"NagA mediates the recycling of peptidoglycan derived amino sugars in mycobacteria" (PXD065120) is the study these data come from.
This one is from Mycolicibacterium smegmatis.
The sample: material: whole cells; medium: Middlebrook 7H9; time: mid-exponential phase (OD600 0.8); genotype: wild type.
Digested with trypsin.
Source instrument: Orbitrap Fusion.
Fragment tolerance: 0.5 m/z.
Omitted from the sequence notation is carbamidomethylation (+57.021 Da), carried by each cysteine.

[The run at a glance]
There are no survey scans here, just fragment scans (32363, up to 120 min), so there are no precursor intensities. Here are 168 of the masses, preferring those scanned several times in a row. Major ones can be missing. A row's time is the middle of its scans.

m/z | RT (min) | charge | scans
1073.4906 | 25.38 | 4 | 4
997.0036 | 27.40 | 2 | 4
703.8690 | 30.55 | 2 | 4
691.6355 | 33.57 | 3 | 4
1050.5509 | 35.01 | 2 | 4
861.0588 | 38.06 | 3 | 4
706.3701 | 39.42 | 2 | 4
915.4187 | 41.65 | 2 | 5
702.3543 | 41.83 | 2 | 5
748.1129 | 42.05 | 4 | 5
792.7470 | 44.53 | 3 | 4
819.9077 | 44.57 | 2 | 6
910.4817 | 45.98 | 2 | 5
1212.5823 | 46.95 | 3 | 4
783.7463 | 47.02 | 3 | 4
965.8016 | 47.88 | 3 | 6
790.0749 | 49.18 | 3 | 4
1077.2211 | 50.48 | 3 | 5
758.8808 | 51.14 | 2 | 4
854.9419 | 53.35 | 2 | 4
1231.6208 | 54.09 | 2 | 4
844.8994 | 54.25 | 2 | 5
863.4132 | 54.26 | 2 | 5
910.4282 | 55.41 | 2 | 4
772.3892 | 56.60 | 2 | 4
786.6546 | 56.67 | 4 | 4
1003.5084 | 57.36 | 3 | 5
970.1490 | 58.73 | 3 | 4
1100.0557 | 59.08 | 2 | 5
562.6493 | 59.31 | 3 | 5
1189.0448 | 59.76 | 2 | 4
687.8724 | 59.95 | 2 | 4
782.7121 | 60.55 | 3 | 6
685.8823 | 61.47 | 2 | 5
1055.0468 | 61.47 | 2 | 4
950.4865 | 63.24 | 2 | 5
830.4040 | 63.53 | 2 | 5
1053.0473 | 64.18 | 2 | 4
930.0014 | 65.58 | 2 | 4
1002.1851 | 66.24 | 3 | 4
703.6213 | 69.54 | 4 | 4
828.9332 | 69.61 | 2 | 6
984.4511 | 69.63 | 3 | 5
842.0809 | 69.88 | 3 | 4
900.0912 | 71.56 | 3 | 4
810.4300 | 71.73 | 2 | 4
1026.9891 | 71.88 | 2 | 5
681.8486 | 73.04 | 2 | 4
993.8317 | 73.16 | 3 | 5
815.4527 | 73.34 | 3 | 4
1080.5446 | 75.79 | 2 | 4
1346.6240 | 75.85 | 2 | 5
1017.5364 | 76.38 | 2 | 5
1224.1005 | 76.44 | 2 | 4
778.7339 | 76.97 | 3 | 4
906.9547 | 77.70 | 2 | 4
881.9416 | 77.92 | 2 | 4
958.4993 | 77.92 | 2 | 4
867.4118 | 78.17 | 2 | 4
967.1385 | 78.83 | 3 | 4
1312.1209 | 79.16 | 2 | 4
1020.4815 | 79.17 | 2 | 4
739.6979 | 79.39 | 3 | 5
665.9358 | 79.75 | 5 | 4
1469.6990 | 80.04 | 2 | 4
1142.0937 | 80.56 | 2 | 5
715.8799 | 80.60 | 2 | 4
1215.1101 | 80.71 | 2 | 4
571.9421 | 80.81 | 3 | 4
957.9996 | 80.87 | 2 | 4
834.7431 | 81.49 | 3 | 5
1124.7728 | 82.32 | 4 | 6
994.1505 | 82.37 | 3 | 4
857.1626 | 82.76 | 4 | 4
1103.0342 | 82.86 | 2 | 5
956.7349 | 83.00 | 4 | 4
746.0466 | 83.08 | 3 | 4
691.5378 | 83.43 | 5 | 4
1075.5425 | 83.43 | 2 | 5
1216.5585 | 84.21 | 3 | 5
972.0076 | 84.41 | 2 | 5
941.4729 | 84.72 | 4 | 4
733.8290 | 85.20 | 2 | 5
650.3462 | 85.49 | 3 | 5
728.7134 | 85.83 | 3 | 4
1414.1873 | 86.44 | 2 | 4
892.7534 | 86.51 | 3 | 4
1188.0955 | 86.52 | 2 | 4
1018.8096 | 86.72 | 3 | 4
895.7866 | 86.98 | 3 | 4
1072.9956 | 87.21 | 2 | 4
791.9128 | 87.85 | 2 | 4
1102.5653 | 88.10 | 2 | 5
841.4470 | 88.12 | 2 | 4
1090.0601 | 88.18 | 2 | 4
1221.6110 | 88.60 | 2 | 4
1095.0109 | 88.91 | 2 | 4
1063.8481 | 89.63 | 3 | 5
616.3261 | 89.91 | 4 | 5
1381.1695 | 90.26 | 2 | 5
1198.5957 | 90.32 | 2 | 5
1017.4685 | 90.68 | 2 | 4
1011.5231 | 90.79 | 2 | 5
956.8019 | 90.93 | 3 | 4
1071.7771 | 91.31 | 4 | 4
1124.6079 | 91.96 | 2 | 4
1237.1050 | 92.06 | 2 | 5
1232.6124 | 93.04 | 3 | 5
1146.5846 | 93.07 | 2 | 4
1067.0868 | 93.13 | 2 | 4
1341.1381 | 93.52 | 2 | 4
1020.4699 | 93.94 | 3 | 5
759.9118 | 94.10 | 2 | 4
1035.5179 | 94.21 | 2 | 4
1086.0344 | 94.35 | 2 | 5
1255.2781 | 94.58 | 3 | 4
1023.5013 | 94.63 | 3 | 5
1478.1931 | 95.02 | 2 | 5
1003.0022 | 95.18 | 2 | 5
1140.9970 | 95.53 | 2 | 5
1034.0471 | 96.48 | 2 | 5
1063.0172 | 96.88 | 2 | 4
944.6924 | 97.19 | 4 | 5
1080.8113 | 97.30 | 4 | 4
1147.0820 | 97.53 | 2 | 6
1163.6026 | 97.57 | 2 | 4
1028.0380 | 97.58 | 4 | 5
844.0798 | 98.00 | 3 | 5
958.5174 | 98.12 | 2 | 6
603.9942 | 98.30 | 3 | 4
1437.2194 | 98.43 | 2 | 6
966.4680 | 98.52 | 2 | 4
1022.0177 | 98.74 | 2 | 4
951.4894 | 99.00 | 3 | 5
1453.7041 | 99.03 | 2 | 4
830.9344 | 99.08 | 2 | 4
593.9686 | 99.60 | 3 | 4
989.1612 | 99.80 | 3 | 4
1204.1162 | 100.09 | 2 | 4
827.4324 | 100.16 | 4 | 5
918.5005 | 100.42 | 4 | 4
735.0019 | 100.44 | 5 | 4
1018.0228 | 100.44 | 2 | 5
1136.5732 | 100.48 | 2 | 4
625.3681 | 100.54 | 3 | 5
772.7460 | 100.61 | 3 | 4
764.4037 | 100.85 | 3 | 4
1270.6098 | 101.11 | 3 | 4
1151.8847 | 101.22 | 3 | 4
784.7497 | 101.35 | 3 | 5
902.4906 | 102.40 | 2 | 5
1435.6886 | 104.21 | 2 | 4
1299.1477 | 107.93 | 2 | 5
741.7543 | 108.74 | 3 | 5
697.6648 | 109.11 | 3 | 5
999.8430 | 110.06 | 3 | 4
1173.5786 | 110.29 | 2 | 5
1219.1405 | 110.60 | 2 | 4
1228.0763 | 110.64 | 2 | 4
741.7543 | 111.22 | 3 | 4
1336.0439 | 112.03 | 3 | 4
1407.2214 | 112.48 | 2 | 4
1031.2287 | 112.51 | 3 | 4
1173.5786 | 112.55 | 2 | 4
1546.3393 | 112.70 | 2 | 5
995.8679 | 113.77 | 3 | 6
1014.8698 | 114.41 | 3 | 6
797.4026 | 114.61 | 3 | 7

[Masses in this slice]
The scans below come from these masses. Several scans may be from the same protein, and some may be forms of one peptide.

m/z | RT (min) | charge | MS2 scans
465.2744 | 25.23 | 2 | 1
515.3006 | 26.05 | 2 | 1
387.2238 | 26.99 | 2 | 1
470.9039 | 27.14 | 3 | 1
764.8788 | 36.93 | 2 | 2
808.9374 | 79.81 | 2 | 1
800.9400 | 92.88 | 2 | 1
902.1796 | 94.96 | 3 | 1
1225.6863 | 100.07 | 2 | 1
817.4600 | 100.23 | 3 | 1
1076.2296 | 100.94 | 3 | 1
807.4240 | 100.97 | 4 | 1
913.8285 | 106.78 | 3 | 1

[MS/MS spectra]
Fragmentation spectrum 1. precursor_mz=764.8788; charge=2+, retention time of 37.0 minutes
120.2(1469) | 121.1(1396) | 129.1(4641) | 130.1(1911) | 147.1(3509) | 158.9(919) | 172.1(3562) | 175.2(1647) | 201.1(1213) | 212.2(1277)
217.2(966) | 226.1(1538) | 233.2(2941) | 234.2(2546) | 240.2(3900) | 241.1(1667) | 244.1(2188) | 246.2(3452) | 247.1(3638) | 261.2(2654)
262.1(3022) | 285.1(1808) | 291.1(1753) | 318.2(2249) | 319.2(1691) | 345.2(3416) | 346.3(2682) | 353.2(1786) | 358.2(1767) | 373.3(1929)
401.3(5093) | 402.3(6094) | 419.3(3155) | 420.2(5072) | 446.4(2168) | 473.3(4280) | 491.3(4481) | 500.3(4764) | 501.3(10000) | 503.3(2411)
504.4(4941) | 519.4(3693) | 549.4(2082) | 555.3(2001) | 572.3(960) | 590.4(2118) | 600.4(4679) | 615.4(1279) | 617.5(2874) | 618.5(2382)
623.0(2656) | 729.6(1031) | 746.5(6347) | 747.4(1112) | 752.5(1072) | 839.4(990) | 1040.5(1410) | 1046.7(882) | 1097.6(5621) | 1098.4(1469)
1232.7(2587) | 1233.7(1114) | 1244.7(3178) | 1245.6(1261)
What it could be: {"GNIFGGGSSHIETPR": 0.90}
Protein: alcohol dehydrogenase (MSMEG_0217, A0QNZ4)
Peak annotations:
120.2(1469) = imm(F) | 121.1(1396) = none | 129.1(4641) = none | 130.1(1911) = none | 147.1(3509) = none | 158.9(919) = none | 172.1(3562) = b2 | 175.2(1647) = y1 | 201.1(1213) = none | 212.2(1277) = none
217.2(966) = none | 226.1(1538) = none | 233.2(2941) = none | 234.2(2546) = none | 240.2(3900) = none | 241.1(1667) = none | 244.1(2188) = none | 246.2(3452) = none | 247.1(3638) = none | 261.2(2654) = none
262.1(3022) = none | 285.1(1808) = b3 | 291.1(1753) = none | 318.2(2249) = none | 319.2(1691) = none | 345.2(3416) = none | 346.3(2682) = none | 353.2(1786) = none | 358.2(1767) = none | 373.3(1929) = y3
401.3(5093) = none | 402.3(6094) = none | 419.3(3155) = none | 420.2(5072) = y7 2+ | 446.4(2168) = none | 473.3(4280) = none | 491.3(4481) = none | 500.3(4764) = none | 501.3(10000) = none | 503.3(2411) = none
504.4(4941) = none | 519.4(3693) = none | 549.4(2082) = y11 2+ | 555.3(2001) = none | 572.3(960) = none | 590.4(2118) = none | 600.4(4679) = none | 615.4(1279) = y5 | 617.5(2874) = none | 618.5(2382) = none
623.0(2656) = y12 2+ | 729.6(1031) = none | 746.5(6347) = none | 747.4(1112) = none | 752.5(1072) = y6 | 839.4(990) = y7 | 1040.5(1410) = y10 | 1046.7(882) = none | 1097.6(5621) = y11 | 1098.4(1469) = y11 isotope
1232.7(2587) = none | 1233.7(1114) = none | 1244.7(3178) = y12 | 1245.6(1261) = y12 isotope

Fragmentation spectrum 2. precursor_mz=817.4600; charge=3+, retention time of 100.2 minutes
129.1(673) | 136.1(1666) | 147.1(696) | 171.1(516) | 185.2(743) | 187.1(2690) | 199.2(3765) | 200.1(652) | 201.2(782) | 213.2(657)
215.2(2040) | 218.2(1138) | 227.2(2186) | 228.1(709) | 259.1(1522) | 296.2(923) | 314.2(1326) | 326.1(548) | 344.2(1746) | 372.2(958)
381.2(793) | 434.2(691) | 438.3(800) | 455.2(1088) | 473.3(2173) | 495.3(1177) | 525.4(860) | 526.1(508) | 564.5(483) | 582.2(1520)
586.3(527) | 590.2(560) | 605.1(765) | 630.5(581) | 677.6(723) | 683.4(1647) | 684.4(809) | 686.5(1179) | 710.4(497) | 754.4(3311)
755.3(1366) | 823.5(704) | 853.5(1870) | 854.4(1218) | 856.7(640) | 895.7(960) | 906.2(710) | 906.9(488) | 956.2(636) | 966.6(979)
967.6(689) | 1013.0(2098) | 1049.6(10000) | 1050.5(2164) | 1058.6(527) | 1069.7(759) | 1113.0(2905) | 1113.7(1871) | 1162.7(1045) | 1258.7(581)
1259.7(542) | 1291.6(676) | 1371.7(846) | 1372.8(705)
What it could be: {"LLSLNVVRPDTYLLVATSGGYAK": 0.99}
Protein: DNA gyrase subunit A (gyrA, P48354)
Peak annotations:
129.1(673) = y1-H2O | 136.1(1666) = imm(Y) | 147.1(696) = y1 | 171.1(516) = none | 185.2(743) = none | 187.1(2690) = none | 199.2(3765) = a2 | 200.1(652) = none | 201.2(782) = y2-NH3 | 213.2(657) = none
215.2(2040) = none | 218.2(1138) = y2 | 227.2(2186) = b2 | 228.1(709) = none | 259.1(1522) = none | 296.2(923) = b3-H2O | 314.2(1326) = b3 | 326.1(548) = none | 344.2(1746) = none | 372.2(958) = none
381.2(793) = y3 | 434.2(691) = none | 438.3(800) = y4 | 455.2(1088) = none | 473.3(2173) = none | 495.3(1177) = y5 | 525.4(860) = none | 526.1(508) = none | 564.5(483) = none | 582.2(1520) = y6
586.3(527) = none | 590.2(560) = none | 605.1(765) = b11 2+ | 630.5(581) = none | 677.6(723) = b12-H2O 2+ | 683.4(1647) = y7 | 684.4(809) = y7 isotope | 686.5(1179) = b12 2+ | 710.4(497) = none | 754.4(3311) = y8
755.3(1366) = y8 isotope | 823.5(704) = none | 853.5(1870) = y9 | 854.4(1218) = y9 isotope | 856.7(640) = y16 2+ | 895.7(960) = b8 | 906.2(710) = y17 2+ | 906.9(488) = none | 956.2(636) = none | 966.6(979) = y10
967.6(689) = y10 isotope | 1013.0(2098) = y19 2+ | 1049.6(10000) = none | 1050.5(2164) = none | 1058.6(527) = none | 1069.7(759) = none | 1113.0(2905) = y21 2+ | 1113.7(1871) = none | 1162.7(1045) = none | 1258.7(581) = none
1259.7(542) = none | 1291.6(676) = none | 1371.7(846) = b12 | 1372.8(705) = b12 isotope

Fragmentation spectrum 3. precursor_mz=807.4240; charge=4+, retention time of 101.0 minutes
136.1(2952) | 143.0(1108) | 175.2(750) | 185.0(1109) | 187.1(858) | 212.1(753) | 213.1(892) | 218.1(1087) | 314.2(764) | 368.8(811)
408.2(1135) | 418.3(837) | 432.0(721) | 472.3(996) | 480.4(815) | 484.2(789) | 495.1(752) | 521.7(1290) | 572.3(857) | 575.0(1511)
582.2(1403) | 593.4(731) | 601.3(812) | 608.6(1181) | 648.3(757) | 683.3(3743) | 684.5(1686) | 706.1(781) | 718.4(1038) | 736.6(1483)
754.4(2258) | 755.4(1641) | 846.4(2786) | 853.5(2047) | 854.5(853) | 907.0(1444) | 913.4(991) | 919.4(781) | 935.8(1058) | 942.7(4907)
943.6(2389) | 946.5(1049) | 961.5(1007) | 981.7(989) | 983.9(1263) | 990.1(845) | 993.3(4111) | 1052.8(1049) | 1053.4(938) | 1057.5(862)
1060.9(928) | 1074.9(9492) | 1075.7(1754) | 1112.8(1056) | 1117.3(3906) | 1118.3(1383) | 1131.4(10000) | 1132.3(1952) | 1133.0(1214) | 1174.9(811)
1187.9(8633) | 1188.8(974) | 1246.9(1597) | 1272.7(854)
Relative to scan 2, this peptide measures about 776.31 Da heavier. The peaks in common include that scan's y2, y5, y6, y7, y8, y9 and y21 2+. Moved by the same mass, divided by the ion's charge: that scan's b11 2+ to 993.3 (b17 2+ here), b12 2+ to 1074.9 (b18 2+ here).
What it could be: {"FNEDDRLLSLNVVRPDTYLLVATSGGYAK": 0.90}
Protein: DNA gyrase subunit A (gyrA, P48354)
Peak annotations:
136.1(2952) = imm(Y) | 143.0(1108) = none | 175.2(750) = none | 185.0(1109) = none | 187.1(858) = none | 212.1(753) = none | 213.1(892) = none | 218.1(1087) = y2 | 314.2(764) = none | 368.8(811) = none
408.2(1135) = none | 418.3(837) = none | 432.0(721) = none | 472.3(996) = none | 480.4(815) = none | 484.2(789) = y10 2+ | 495.1(752) = y5 | 521.7(1290) = none | 572.3(857) = none | 575.0(1511) = none
582.2(1403) = y6 | 593.4(731) = none | 601.3(812) = none | 608.6(1181) = none | 648.3(757) = none | 683.3(3743) = y7 | 684.5(1686) = y7 isotope | 706.1(781) = none | 718.4(1038) = none | 736.6(1483) = none
754.4(2258) = y8 | 755.4(1641) = none | 846.4(2786) = none | 853.5(2047) = y9 | 854.5(853) = y9 isotope | 907.0(1444) = none | 913.4(991) = none | 919.4(781) = none | 935.8(1058) = none | 942.7(4907) = b16 2+
943.6(2389) = none | 946.5(1049) = y26 3+ or y18-H2O 2+ | 961.5(1007) = none | 981.7(989) = none | 983.9(1263) = none | 990.1(845) = none | 993.3(4111) = b17 2+ | 1052.8(1049) = none | 1053.4(938) = none | 1057.5(862) = none
1060.9(928) = none | 1074.9(9492) = b18 2+ | 1075.7(1754) = none | 1112.8(1056) = y21 2+ | 1117.3(3906) = none | 1118.3(1383) = none | 1131.4(10000) = b19 2+ | 1132.3(1952) = none | 1133.0(1214) = none | 1174.9(811) = none
1187.9(8633) = b20 2+ | 1188.8(974) = none | 1246.9(1597) = none | 1272.7(854) = b22 2+

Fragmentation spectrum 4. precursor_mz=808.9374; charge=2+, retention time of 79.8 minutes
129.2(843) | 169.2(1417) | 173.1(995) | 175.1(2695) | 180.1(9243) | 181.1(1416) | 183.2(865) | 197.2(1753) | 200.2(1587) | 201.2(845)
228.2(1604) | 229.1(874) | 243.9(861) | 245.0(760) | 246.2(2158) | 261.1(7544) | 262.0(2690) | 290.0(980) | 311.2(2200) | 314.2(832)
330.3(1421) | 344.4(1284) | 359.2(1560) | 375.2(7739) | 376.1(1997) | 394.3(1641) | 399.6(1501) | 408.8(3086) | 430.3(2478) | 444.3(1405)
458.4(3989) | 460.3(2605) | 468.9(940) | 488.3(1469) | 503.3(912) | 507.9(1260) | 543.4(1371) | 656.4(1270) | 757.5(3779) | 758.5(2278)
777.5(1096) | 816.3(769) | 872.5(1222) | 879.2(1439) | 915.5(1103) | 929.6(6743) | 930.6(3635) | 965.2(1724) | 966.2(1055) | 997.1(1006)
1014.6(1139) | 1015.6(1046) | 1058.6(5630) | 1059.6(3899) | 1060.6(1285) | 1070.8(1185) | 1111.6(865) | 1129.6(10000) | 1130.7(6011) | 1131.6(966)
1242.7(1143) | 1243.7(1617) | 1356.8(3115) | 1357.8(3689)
What it could be: {"LM[Oxidation]NLAEGDTLIAIAR": 0.99}
Protein: DNA gyrase subunit A (gyrA, P48354)
Peak annotations:
129.2(843) = none | 169.2(1417) = none | 173.1(995) = none | 175.1(2695) = y1 | 180.1(9243) = none | 181.1(1416) = none | 183.2(865) = none | 197.2(1753) = none | 200.2(1587) = none | 201.2(845) = none
228.2(1604) = y2-H2O | 229.1(874) = none | 243.9(861) = none | 245.0(760) = none | 246.2(2158) = y2 | 261.1(7544) = b2 | 262.0(2690) = none | 290.0(980) = none | 311.2(2200) = none | 314.2(832) = none
330.3(1421) = none | 344.4(1284) = none | 359.2(1560) = y3 | 375.2(7739) = b3 | 376.1(1997) = b3 isotope | 394.3(1641) = none | 399.6(1501) = none | 408.8(3086) = none | 430.3(2478) = y4 | 444.3(1405) = none
458.4(3989) = none | 460.3(2605) = a4 | 468.9(940) = none | 488.3(1469) = b4 | 503.3(912) = none | 507.9(1260) = none | 543.4(1371) = y5 | 656.4(1270) = y6 | 757.5(3779) = y7 | 758.5(2278) = y7 isotope
777.5(1096) = none | 816.3(769) = none | 872.5(1222) = y8 | 879.2(1439) = none | 915.5(1103) = none | 929.6(6743) = y9 | 930.6(3635) = y9 isotope | 965.2(1724) = none | 966.2(1055) = none | 997.1(1006) = none
1014.6(1139) = none | 1015.6(1046) = none | 1058.6(5630) = y10 | 1059.6(3899) = y10 isotope | 1060.6(1285) = none | 1070.8(1185) = none | 1111.6(865) = y11-H2O | 1129.6(10000) = y11 | 1130.7(6011) = y11 isotope | 1131.6(966) = none
1242.7(1143) = y12 | 1243.7(1617) = none | 1356.8(3115) = y13 | 1357.8(3689) = none

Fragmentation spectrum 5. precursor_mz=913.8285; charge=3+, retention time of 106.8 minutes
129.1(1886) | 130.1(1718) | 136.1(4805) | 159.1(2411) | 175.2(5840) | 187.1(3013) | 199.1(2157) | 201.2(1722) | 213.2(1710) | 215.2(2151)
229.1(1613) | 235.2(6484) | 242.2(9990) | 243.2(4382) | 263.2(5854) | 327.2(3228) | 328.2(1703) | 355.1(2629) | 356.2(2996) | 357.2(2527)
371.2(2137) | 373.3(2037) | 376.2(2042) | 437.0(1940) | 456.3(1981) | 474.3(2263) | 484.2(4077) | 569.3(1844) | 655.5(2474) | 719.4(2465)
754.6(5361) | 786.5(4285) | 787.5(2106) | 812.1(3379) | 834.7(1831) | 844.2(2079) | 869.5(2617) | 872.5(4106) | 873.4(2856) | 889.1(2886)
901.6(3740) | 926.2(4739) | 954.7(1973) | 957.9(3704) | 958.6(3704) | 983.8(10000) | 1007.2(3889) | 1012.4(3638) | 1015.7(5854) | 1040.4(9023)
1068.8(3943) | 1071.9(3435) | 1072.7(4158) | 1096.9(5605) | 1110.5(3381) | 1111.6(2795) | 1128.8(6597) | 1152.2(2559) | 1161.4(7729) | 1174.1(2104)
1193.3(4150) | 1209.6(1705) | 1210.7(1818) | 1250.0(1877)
What it could be: {"AGLIELLDIDDIQAQAILDM[Oxidation]QLRR": 0.99}
Protein: DNA gyrase subunit A (gyrA, P48354)
Peak annotations:
129.1(1886) = b2 | 130.1(1718) = none | 136.1(4805) = none | 159.1(2411) = none | 175.2(5840) = y1 | 187.1(3013) = none | 199.1(2157) = none | 201.2(1722) = none | 213.2(1710) = none | 215.2(2151) = none
229.1(1613) = none | 235.2(6484) = none | 242.2(9990) = b3 | 243.2(4382) = none | 263.2(5854) = none | 327.2(3228) = none | 328.2(1703) = none | 355.1(2629) = b4 | 356.2(2996) = none | 357.2(2527) = none
371.2(2137) = none | 373.3(2037) = none | 376.2(2042) = none | 437.0(1940) = none | 456.3(1981) = a5 | 474.3(2263) = y7 2+ | 484.2(4077) = b5 | 569.3(1844) = none | 655.5(2474) = none | 719.4(2465) = y5
754.6(5361) = none | 786.5(4285) = y13 2+ | 787.5(2106) = none | 812.1(3379) = none | 834.7(1831) = none | 844.2(2079) = y14 2+ | 869.5(2617) = none | 872.5(4106) = none | 873.4(2856) = none | 889.1(2886) = none
901.6(3740) = y15 2+ | 926.2(4739) = none | 954.7(1973) = none | 957.9(3704) = y16 2+ | 958.6(3704) = none | 983.8(10000) = none | 1007.2(3889) = none | 1012.4(3638) = none | 1015.7(5854) = y17 2+ | 1040.4(9023) = none
1068.8(3943) = none | 1071.9(3435) = y18 2+ | 1072.7(4158) = none | 1096.9(5605) = none | 1110.5(3381) = none | 1111.6(2795) = none | 1128.8(6597) = y19 2+ | 1152.2(2559) = none | 1161.4(7729) = none | 1174.1(2104) = none
1193.3(4150) = y20 2+ | 1209.6(1705) = none | 1210.7(1818) = none | 1250.0(1877) = y21 2+

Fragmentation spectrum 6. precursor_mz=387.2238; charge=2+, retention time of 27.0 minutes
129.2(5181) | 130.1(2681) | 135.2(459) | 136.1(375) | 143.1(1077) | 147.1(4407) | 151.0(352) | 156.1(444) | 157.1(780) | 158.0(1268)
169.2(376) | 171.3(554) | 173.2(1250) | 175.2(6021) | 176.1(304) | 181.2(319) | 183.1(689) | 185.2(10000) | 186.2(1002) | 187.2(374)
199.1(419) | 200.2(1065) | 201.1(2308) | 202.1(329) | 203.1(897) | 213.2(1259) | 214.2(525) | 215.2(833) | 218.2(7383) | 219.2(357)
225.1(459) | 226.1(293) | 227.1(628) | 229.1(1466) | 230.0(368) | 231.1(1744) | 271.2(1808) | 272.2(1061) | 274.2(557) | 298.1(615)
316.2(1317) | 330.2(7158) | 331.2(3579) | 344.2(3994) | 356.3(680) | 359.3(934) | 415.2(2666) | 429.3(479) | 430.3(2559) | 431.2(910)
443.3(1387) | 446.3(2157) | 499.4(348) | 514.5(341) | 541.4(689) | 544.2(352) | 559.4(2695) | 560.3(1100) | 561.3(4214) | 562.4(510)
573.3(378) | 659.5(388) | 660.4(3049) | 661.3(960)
What it could be: {"IVDDLAK": 0.99}
Protein: DNA gyrase subunit A (gyrA, P48354)
Peak annotations:
129.2(5181) = y1-H2O | 130.1(2681) = none | 135.2(459) = none | 136.1(375) = none | 143.1(1077) = none | 147.1(4407) = y1 | 151.0(352) = none | 156.1(444) = none | 157.1(780) = none | 158.0(1268) = none
169.2(376) = none | 171.3(554) = none | 173.2(1250) = none | 175.2(6021) = none | 176.1(304) = none | 181.2(319) = none | 183.1(689) = none | 185.2(10000) = a2 | 186.2(1002) = none | 187.2(374) = none
199.1(419) = none | 200.2(1065) = y2-H2O | 201.1(2308) = y2-NH3 | 202.1(329) = none | 203.1(897) = none | 213.2(1259) = b2 | 214.2(525) = none | 215.2(833) = none | 218.2(7383) = y2 | 219.2(357) = none
225.1(459) = none | 226.1(293) = none | 227.1(628) = none | 229.1(1466) = none | 230.0(368) = none | 231.1(1744) = none | 271.2(1808) = none | 272.2(1061) = none | 274.2(557) = none | 298.1(615) = none
316.2(1317) = none | 330.2(7158) = none | 331.2(3579) = none | 344.2(3994) = none | 356.3(680) = none | 359.3(934) = none | 415.2(2666) = a4 | 429.3(479) = y4-NH3 | 430.3(2559) = none | 431.2(910) = none
443.3(1387) = b4 | 446.3(2157) = y4 | 499.4(348) = none | 514.5(341) = none | 541.4(689) = none | 544.2(352) = none | 559.4(2695) = none | 560.3(1100) = none | 561.3(4214) = y5 | 562.4(510) = y5 isotope
573.3(378) = none | 659.5(388) = none | 660.4(3049) = y6 | 661.3(960) = y6 isotope

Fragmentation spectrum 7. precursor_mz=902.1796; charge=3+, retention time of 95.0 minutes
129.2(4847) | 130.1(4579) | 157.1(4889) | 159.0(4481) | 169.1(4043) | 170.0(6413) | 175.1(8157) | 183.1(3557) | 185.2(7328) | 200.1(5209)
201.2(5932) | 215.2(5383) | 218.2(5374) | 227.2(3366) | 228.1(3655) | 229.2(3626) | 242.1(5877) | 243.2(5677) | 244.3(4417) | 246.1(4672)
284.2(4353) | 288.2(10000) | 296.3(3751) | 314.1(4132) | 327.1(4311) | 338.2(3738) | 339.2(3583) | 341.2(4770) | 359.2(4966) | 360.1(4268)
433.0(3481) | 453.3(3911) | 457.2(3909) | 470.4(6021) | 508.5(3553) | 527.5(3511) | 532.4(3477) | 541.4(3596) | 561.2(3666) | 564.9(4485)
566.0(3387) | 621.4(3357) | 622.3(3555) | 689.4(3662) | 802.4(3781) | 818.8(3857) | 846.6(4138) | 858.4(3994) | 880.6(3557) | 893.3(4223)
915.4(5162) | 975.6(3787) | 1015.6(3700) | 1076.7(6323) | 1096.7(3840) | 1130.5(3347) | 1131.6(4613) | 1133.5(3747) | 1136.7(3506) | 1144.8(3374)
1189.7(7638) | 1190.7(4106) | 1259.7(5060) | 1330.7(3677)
What it could be: {"LTKPLIAAVEGPAIAGGTEILQGTDIR": 0.90}
Protein: Enoyl-CoA hydratase EchA19 (echA19, A0R4Q3)
Peak annotations:
129.2(4847) = none | 130.1(4579) = none | 157.1(4889) = y1-H2O | 159.0(4481) = none | 169.1(4043) = none | 170.0(6413) = none | 175.1(8157) = y1 | 183.1(3557) = none | 185.2(7328) = none | 200.1(5209) = none
201.2(5932) = none | 215.2(5383) = b2 | 218.2(5374) = none | 227.2(3366) = none | 228.1(3655) = none | 229.2(3626) = none | 242.1(5877) = none | 243.2(5677) = none | 244.3(4417) = none | 246.1(4672) = none
284.2(4353) = none | 288.2(10000) = y2 | 296.3(3751) = none | 314.1(4132) = none | 327.1(4311) = none | 338.2(3738) = none | 339.2(3583) = none | 341.2(4770) = none | 359.2(4966) = none | 360.1(4268) = none
433.0(3481) = none | 453.3(3911) = none | 457.2(3909) = none | 470.4(6021) = none | 508.5(3553) = none | 527.5(3511) = none | 532.4(3477) = none | 541.4(3596) = none | 561.2(3666) = y5 | 564.9(4485) = none
566.0(3387) = none | 621.4(3357) = none | 622.3(3555) = none | 689.4(3662) = y6 | 802.4(3781) = y7 | 818.8(3857) = none | 846.6(4138) = none | 858.4(3994) = none | 880.6(3557) = none | 893.3(4223) = none
915.4(5162) = none | 975.6(3787) = none | 1015.6(3700) = none | 1076.7(6323) = y22 2+ | 1096.7(3840) = none | 1130.5(3347) = none | 1131.6(4613) = none | 1133.5(3747) = y23 2+ | 1136.7(3506) = none | 1144.8(3374) = none
1189.7(7638) = none | 1190.7(4106) = none | 1259.7(5060) = y12 | 1330.7(3677) = y13

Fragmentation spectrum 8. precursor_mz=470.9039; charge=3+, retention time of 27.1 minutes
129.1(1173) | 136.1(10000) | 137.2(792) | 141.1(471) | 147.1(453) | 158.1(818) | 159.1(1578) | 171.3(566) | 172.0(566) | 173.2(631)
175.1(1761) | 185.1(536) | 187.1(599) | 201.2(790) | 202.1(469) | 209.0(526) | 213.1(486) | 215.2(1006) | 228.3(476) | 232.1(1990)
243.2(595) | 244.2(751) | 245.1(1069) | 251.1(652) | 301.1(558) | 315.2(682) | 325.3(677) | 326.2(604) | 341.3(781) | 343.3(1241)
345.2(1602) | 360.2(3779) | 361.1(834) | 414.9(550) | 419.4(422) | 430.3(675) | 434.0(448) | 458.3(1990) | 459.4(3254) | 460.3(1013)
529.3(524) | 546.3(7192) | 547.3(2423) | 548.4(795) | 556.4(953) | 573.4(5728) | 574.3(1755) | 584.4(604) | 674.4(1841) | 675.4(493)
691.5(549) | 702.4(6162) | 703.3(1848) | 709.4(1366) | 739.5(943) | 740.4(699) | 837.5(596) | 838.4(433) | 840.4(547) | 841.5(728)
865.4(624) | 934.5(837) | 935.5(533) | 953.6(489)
What it could be: {"RTSIDEYSVQGR": 0.99}
Protein: DNA gyrase subunit A (gyrA, P48354)
Peak annotations:
129.1(1173) = a1 | 136.1(10000) = imm(Y) | 137.2(792) = none | 141.1(471) = none | 147.1(453) = none | 158.1(818) = y1-NH3 | 159.1(1578) = none | 171.3(566) = none | 172.0(566) = none | 173.2(631) = b3 2+
175.1(1761) = y1 | 185.1(536) = none | 187.1(599) = none | 201.2(790) = none | 202.1(469) = none | 209.0(526) = none | 213.1(486) = none | 215.2(1006) = y2-NH3 | 228.3(476) = none | 232.1(1990) = y2
243.2(595) = none | 244.2(751) = none | 245.1(1069) = none | 251.1(652) = none | 301.1(558) = none | 315.2(682) = none | 325.3(677) = none | 326.2(604) = none | 341.3(781) = none | 343.3(1241) = none
345.2(1602) = b3 | 360.2(3779) = y3 | 361.1(834) = y3 isotope | 414.9(550) = none | 419.4(422) = none | 430.3(675) = a4 | 434.0(448) = none | 458.3(1990) = b4 | 459.4(3254) = y4 | 460.3(1013) = y4 isotope
529.3(524) = y5-NH3 | 546.3(7192) = y5 | 547.3(2423) = y5 isotope | 548.4(795) = none | 556.4(953) = b5-NH3 | 573.4(5728) = b5 | 574.3(1755) = b5 isotope | 584.4(604) = none | 674.4(1841) = none | 675.4(493) = none
691.5(549) = none | 702.4(6162) = b6 | 703.3(1848) = b6 isotope | 709.4(1366) = y6 | 739.5(943) = none | 740.4(699) = none | 837.5(596) = none | 838.4(433) = none | 840.4(547) = none | 841.5(728) = none
865.4(624) = b7 | 934.5(837) = b8-H2O | 935.5(533) = none | 953.6(489) = y8

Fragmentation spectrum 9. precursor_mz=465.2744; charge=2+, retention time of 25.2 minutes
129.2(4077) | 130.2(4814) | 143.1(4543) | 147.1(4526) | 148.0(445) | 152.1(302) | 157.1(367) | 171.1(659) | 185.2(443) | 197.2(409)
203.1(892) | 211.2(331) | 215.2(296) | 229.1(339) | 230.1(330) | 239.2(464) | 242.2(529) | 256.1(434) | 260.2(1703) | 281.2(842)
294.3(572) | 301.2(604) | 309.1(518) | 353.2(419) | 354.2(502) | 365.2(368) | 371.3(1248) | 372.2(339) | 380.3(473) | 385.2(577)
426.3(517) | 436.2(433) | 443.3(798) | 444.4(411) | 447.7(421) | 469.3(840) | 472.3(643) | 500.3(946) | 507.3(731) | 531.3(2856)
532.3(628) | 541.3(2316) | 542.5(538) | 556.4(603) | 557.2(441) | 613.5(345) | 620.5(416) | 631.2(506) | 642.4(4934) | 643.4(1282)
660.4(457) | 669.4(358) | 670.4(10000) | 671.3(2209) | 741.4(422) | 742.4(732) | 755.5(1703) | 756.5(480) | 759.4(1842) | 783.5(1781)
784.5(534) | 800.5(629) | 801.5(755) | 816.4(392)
What it could be: {"GIVRDELK": 0.98}
Protein: DNA gyrase subunit A (gyrA, P48354)
Peak annotations:
129.2(4077) = y1-H2O | 130.2(4814) = none | 143.1(4543) = a2 | 147.1(4526) = y1 | 148.0(445) = none | 152.1(302) = none | 157.1(367) = none | 171.1(659) = b2 | 185.2(443) = none | 197.2(409) = none
203.1(892) = none | 211.2(331) = none | 215.2(296) = none | 229.1(339) = none | 230.1(330) = none | 239.2(464) = none | 242.2(529) = none | 256.1(434) = none | 260.2(1703) = y2 | 281.2(842) = none
294.3(572) = none | 301.2(604) = none | 309.1(518) = none | 353.2(419) = none | 354.2(502) = none | 365.2(368) = none | 371.3(1248) = y3-H2O or y6-H2O 2+ | 372.2(339) = none | 380.3(473) = none | 385.2(577) = none
426.3(517) = b4 | 436.2(433) = none | 443.3(798) = none | 444.4(411) = none | 447.7(421) = none | 469.3(840) = none | 472.3(643) = none | 500.3(946) = none | 507.3(731) = none | 531.3(2856) = none
532.3(628) = none | 541.3(2316) = b5 | 542.5(538) = b5 isotope | 556.4(603) = none | 557.2(441) = none | 613.5(345) = none | 620.5(416) = none | 631.2(506) = none | 642.4(4934) = a6 or y5-H2O | 643.4(1282) = none
660.4(457) = y5 | 669.4(358) = none | 670.4(10000) = b6 | 671.3(2209) = b6 isotope | 741.4(422) = y6-H2O | 742.4(732) = none | 755.5(1703) = none | 756.5(480) = none | 759.4(1842) = y6 | 783.5(1781) = b7
784.5(534) = b7 isotope | 800.5(629) = none | 801.5(755) = none | 816.4(392) = none

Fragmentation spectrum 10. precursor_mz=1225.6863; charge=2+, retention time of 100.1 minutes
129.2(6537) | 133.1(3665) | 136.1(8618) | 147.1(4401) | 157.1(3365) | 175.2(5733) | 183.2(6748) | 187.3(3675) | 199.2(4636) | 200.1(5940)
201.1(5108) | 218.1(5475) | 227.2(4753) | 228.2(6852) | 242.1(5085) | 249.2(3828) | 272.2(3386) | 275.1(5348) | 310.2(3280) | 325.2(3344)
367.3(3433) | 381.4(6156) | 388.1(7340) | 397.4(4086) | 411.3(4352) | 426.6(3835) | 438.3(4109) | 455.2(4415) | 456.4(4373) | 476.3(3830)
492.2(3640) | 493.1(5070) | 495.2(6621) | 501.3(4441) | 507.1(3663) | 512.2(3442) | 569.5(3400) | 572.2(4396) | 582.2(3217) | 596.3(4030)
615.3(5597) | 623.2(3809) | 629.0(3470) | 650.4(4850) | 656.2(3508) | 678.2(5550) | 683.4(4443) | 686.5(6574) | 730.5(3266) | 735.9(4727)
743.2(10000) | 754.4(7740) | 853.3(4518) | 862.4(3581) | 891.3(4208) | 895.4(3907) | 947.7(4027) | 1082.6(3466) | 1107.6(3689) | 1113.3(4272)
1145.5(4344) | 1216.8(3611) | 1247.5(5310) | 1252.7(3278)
Same neutral mass as scan 2, at another charge and at about the same time. Shared peaks include that scan's y2, y3, y4, y5, y6, y7, y8 and y9.
What it could be: {"LLSLNVVRPDTYLLVATSGGYAK": 0.99}
Protein: DNA gyrase subunit A (gyrA, P48354)
Peak annotations:
129.2(6537) = none | 133.1(3665) = none | 136.1(8618) = imm(Y) | 147.1(4401) = y1 | 157.1(3365) = none | 175.2(5733) = none | 183.2(6748) = none | 187.3(3675) = none | 199.2(4636) = a2 | 200.1(5940) = y2-H2O
201.1(5108) = none | 218.1(5475) = y2 | 227.2(4753) = b2 | 228.2(6852) = none | 242.1(5085) = none | 249.2(3828) = none | 272.2(3386) = none | 275.1(5348) = none | 310.2(3280) = none | 325.2(3344) = none
367.3(3433) = none | 381.4(6156) = y3 | 388.1(7340) = none | 397.4(4086) = none | 411.3(4352) = none | 426.6(3835) = none | 438.3(4109) = y4 | 455.2(4415) = none | 456.4(4373) = none | 476.3(3830) = none
492.2(3640) = none | 493.1(5070) = none | 495.2(6621) = y5 | 501.3(4441) = none | 507.1(3663) = none | 512.2(3442) = none | 569.5(3400) = none | 572.2(4396) = none | 582.2(3217) = y6 | 596.3(4030) = none
615.3(5597) = none | 623.2(3809) = none | 629.0(3470) = none | 650.4(4850) = none | 656.2(3508) = none | 678.2(5550) = none | 683.4(4443) = y7 | 686.5(6574) = none | 730.5(3266) = none | 735.9(4727) = none
743.2(10000) = none | 754.4(7740) = y8 | 853.3(4518) = y9 | 862.4(3581) = none | 891.3(4208) = none | 895.4(3907) = b8 | 947.7(4027) = none | 1082.6(3466) = none | 1107.6(3689) = b10 | 1113.3(4272) = none
1145.5(4344) = none | 1216.8(3611) = prec-H2O 2+ | 1247.5(5310) = none | 1252.7(3278) = none

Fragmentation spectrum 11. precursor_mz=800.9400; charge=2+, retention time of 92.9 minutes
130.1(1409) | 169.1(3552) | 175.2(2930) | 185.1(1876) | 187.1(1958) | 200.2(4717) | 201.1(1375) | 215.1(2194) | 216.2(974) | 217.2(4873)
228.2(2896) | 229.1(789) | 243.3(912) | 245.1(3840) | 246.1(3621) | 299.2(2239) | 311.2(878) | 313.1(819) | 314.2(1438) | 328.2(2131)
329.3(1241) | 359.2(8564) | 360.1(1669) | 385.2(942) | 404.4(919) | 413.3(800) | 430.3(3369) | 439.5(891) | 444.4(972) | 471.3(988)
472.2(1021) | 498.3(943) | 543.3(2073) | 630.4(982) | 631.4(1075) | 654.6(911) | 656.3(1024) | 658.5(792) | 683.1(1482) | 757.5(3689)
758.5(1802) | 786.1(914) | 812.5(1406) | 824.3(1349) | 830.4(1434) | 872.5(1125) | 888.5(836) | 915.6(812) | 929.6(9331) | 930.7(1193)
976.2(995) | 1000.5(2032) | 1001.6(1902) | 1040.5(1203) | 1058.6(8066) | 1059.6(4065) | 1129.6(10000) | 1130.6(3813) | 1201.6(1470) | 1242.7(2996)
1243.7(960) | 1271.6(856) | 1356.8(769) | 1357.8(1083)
Against scan 4, this peptide measures about 15.99 Da lighter. Shared peaks include scan 4's y6, y7, y8, y9, y10, y11, y12 and y13. Moved by the same mass: scan 4's b2 to 245.1, b4 to 472.2.
What it could be: {"LMNLAEGDTLIAIAR": 0.99}
Protein: DNA gyrase subunit A (gyrA, P48354)
Peak annotations:
130.1(1409) = none | 169.1(3552) = none | 175.2(2930) = y1 | 185.1(1876) = none | 187.1(1958) = none | 200.2(4717) = none | 201.1(1375) = none | 215.1(2194) = none | 216.2(974) = none | 217.2(4873) = a2
228.2(2896) = y2-H2O | 229.1(789) = none | 243.3(912) = none | 245.1(3840) = b2 | 246.1(3621) = none | 299.2(2239) = none | 311.2(878) = none | 313.1(819) = none | 314.2(1438) = none | 328.2(2131) = none
329.3(1241) = none | 359.2(8564) = b3 or y3 | 360.1(1669) = none | 385.2(942) = none | 404.4(919) = none | 413.3(800) = y4-NH3 | 430.3(3369) = y4 | 439.5(891) = none | 444.4(972) = none | 471.3(988) = none
472.2(1021) = b4 | 498.3(943) = none | 543.3(2073) = b5 or y5 | 630.4(982) = none | 631.4(1075) = none | 654.6(911) = none | 656.3(1024) = y6 | 658.5(792) = none | 683.1(1482) = none | 757.5(3689) = y7
758.5(1802) = y7 isotope | 786.1(914) = none | 812.5(1406) = none | 824.3(1349) = none | 830.4(1434) = none | 872.5(1125) = y8 | 888.5(836) = none | 915.6(812) = none | 929.6(9331) = y9 | 930.7(1193) = y9 isotope
976.2(995) = none | 1000.5(2032) = none | 1001.6(1902) = none | 1040.5(1203) = b10-H2O or y10-H2O | 1058.6(8066) = y10 | 1059.6(4065) = y10 isotope | 1129.6(10000) = y11 | 1130.6(3813) = y11 isotope | 1201.6(1470) = none | 1242.7(2996) = y12
1243.7(960) = y12 isotope | 1271.6(856) = none | 1356.8(769) = y13 | 1357.8(1083) = none

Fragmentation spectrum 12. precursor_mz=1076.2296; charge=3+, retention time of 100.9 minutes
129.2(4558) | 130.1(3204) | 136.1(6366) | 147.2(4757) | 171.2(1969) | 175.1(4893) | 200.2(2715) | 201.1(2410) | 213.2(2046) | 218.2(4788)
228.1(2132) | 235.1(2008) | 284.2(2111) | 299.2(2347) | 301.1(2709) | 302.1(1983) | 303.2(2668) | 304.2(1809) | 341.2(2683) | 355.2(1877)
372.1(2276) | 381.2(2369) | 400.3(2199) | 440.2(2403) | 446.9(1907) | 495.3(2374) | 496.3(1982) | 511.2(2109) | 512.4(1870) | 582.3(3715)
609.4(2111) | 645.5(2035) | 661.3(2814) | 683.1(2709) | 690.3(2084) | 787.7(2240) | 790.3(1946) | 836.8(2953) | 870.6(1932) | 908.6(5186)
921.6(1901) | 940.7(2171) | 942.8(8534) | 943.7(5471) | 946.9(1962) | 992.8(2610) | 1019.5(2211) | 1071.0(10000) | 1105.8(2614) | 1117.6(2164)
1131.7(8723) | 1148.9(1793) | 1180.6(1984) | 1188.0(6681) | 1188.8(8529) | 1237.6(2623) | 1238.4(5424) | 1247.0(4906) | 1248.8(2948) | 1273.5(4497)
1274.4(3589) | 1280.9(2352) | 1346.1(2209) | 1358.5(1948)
Same neutral mass as scan 3, in a different charge state and at about the same time. Shared peaks include that scan's b16 2+, b20 2+, y2, y5, y6 and y7.
What it could be: {"FNEDDRLLSLNVVRPDTYLLVATSGGYAK": 0.90}
Protein: DNA gyrase subunit A (gyrA, P48354)
Peak annotations:
129.2(4558) = y1-H2O | 130.1(3204) = none | 136.1(6366) = imm(Y) | 147.2(4757) = y1 | 171.2(1969) = none | 175.1(4893) = none | 200.2(2715) = y2-H2O | 201.1(2410) = none | 213.2(2046) = none | 218.2(4788) = y2
228.1(2132) = none | 235.1(2008) = none | 284.2(2111) = none | 299.2(2347) = none | 301.1(2709) = none | 302.1(1983) = none | 303.2(2668) = none | 304.2(1809) = none | 341.2(2683) = none | 355.2(1877) = none
372.1(2276) = none | 381.2(2369) = y3 | 400.3(2199) = none | 440.2(2403) = none | 446.9(1907) = none | 495.3(2374) = y5 | 496.3(1982) = none | 511.2(2109) = none | 512.4(1870) = none | 582.3(3715) = y6
609.4(2111) = none | 645.5(2035) = none | 661.3(2814) = none | 683.1(2709) = y7 | 690.3(2084) = none | 787.7(2240) = none | 790.3(1946) = none | 836.8(2953) = b14 2+ | 870.6(1932) = none | 908.6(5186) = none
921.6(1901) = none | 940.7(2171) = none | 942.8(8534) = b16 2+ | 943.7(5471) = none | 946.9(1962) = none | 992.8(2610) = none | 1019.5(2211) = none | 1071.0(10000) = none | 1105.8(2614) = none | 1117.6(2164) = none
1131.7(8723) = none | 1148.9(1793) = none | 1180.6(1984) = none | 1188.0(6681) = b20 2+ | 1188.8(8529) = none | 1237.6(2623) = b21 2+ | 1238.4(5424) = none | 1247.0(4906) = none | 1248.8(2948) = none | 1273.5(4497) = none
1274.4(3589) = none | 1280.9(2352) = none | 1346.1(2209) = none | 1358.5(1948) = none

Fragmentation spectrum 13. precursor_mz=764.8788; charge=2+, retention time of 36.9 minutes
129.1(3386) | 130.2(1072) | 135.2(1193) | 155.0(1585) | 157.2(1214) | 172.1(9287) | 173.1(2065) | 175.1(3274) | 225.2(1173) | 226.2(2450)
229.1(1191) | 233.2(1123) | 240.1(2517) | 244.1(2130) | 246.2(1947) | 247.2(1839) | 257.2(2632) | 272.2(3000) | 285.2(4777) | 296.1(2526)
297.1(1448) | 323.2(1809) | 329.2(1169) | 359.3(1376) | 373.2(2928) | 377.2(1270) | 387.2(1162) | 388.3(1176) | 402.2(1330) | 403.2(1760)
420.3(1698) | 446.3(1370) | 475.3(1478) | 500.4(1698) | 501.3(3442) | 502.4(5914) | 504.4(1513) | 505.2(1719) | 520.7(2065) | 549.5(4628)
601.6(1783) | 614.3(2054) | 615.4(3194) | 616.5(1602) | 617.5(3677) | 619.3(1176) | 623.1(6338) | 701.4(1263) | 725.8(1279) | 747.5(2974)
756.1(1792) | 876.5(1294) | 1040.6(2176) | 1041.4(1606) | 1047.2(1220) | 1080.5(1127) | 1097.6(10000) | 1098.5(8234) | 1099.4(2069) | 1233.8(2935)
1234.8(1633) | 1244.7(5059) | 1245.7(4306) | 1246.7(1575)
The same precursor as scan 1 and at about the same time. Shared peaks include scan 1's y3, y5, y7 2+, y10, y11, y11 2+, y12 and y12 2+.
What it could be: {"GNIFGGGSSHIETPR": 0.99}
Protein: alcohol dehydrogenase (MSMEG_0217, A0QNZ4)
Peak annotations:
129.1(3386) = none | 130.2(1072) = none | 135.2(1193) = none | 155.0(1585) = none | 157.2(1214) = y1-H2O | 172.1(9287) = b2 | 173.1(2065) = none | 175.1(3274) = y1 | 225.2(1173) = none | 226.2(2450) = none
229.1(1191) = none | 233.2(1123) = none | 240.1(2517) = none | 244.1(2130) = none | 246.2(1947) = none | 247.2(1839) = none | 257.2(2632) = a3 | 272.2(3000) = y2 | 285.2(4777) = b3 | 296.1(2526) = none
297.1(1448) = none | 323.2(1809) = none | 329.2(1169) = none | 359.3(1376) = none | 373.2(2928) = y3 | 377.2(1270) = none | 387.2(1162) = none | 388.3(1176) = none | 402.2(1330) = none | 403.2(1760) = none
420.3(1698) = y7 2+ | 446.3(1370) = none | 475.3(1478) = none | 500.4(1698) = none | 501.3(3442) = none | 502.4(5914) = y4 | 504.4(1513) = none | 505.2(1719) = none | 520.7(2065) = none | 549.5(4628) = y11 2+
601.6(1783) = none | 614.3(2054) = none | 615.4(3194) = y5 | 616.5(1602) = y5 isotope | 617.5(3677) = none | 619.3(1176) = none | 623.1(6338) = y12 2+ | 701.4(1263) = none | 725.8(1279) = none | 747.5(2974) = none
756.1(1792) = prec-H2O 2+ | 876.5(1294) = none | 1040.6(2176) = y10 | 1041.4(1606) = y10 isotope | 1047.2(1220) = none | 1080.5(1127) = y11-NH3 | 1097.6(10000) = y11 | 1098.5(8234) = y11 isotope | 1099.4(2069) = none | 1233.8(2935) = none
1234.8(1633) = none | 1244.7(5059) = y12 | 1245.7(4306) = y12 isotope | 1246.7(1575) = none

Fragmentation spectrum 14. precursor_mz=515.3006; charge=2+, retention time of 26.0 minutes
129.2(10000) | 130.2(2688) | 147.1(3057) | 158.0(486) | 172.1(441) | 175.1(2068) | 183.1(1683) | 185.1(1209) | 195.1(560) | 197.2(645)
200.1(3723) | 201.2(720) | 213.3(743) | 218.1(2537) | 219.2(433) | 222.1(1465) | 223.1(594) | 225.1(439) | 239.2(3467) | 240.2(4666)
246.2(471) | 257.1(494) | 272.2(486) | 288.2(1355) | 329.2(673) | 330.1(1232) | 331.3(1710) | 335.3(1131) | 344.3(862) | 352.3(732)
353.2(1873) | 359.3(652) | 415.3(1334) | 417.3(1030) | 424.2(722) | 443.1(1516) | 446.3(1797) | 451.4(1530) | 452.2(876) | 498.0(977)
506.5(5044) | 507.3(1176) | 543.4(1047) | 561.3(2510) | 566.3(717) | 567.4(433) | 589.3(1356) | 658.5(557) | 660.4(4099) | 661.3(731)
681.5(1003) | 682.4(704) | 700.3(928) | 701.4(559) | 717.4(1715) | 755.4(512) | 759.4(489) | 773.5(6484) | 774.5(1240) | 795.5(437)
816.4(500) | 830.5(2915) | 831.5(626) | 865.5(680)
Compared with scan 6, this peptide measures about 256.15 Da heavier. Recurring here: that scan's y1, y2, y4, y5 and y6.
What it could be: {"QKIVDDLAK": 0.99}
Protein: DNA gyrase subunit A (gyrA, P48354)
Peak annotations:
129.2(10000) = y1-H2O | 130.2(2688) = none | 147.1(3057) = y1 | 158.0(486) = none | 172.1(441) = none | 175.1(2068) = none | 183.1(1683) = none | 185.1(1209) = none | 195.1(560) = none | 197.2(645) = none
200.1(3723) = y2-H2O | 201.2(720) = none | 213.3(743) = none | 218.1(2537) = y2 | 219.2(433) = none | 222.1(1465) = none | 223.1(594) = none | 225.1(439) = none | 239.2(3467) = b2-H2O | 240.2(4666) = b2-NH3
246.2(471) = none | 257.1(494) = b2 | 272.2(486) = none | 288.2(1355) = none | 329.2(673) = none | 330.1(1232) = none | 331.3(1710) = y3 | 335.3(1131) = none | 344.3(862) = none | 352.3(732) = b3-H2O
353.2(1873) = b3-NH3 | 359.3(652) = none | 415.3(1334) = none | 417.3(1030) = none | 424.2(722) = none | 443.1(1516) = none | 446.3(1797) = y4 | 451.4(1530) = b4-H2O or y8 2+ | 452.2(876) = none | 498.0(977) = none
506.5(5044) = prec-H2O 2+ | 507.3(1176) = none | 543.4(1047) = none | 561.3(2510) = y5 | 566.3(717) = b5-H2O | 567.4(433) = none | 589.3(1356) = none | 658.5(557) = none | 660.4(4099) = y6 | 661.3(731) = y6 isotope
681.5(1003) = none | 682.4(704) = none | 700.3(928) = none | 701.4(559) = none | 717.4(1715) = none | 755.4(512) = y7-H2O | 759.4(489) = none | 773.5(6484) = y7 | 774.5(1240) = y7 isotope | 795.5(437) = b7-NH3
816.4(500) = none | 830.5(2915) = none | 831.5(626) = none | 865.5(680) = b8-H2O

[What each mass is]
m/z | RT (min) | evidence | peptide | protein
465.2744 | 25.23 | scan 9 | GIVRDELK | gyrA
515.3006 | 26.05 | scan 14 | QKIVDDLAK | gyrA
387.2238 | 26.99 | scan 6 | IVDDLAK | gyrA
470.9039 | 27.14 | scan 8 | RTSIDEYSVQGR | gyrA
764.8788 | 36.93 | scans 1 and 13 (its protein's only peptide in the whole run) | GNIFGGGSSHIETPR | alcohol dehydrogenase (A0QNZ4) (rests on one peptide)
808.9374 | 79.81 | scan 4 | LM[Oxidation]NLAEGDTLIAIAR | gyrA
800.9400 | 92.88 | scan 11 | LMNLAEGDTLIAIAR | gyrA
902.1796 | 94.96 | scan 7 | LTKPLIAAVEGPAIAGGTEILQGTDIR | echA19
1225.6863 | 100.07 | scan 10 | LLSLNVVRPDTYLLVATSGGYAK | gyrA
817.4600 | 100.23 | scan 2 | LLSLNVVRPDTYLLVATSGGYAK | gyrA
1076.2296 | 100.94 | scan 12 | FNEDDRLLSLNVVRPDTYLLVATSGGYAK | gyrA
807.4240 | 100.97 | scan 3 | FNEDDRLLSLNVVRPDTYLLVATSGGYAK | gyrA
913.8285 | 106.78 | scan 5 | AGLIELLDIDDIQAQAILDM[Oxidation]QLRR | gyrA

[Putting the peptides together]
- Scans 2, 3, 4, 5, 6, 8, 9, 10, 11, 12 and 14: 8 peptides of DNA gyrase subunit A (gyrA, P48354). These scans cover residues 420-443, 450-458, 478-485, 706-746 and 804-818 of its 842 residues.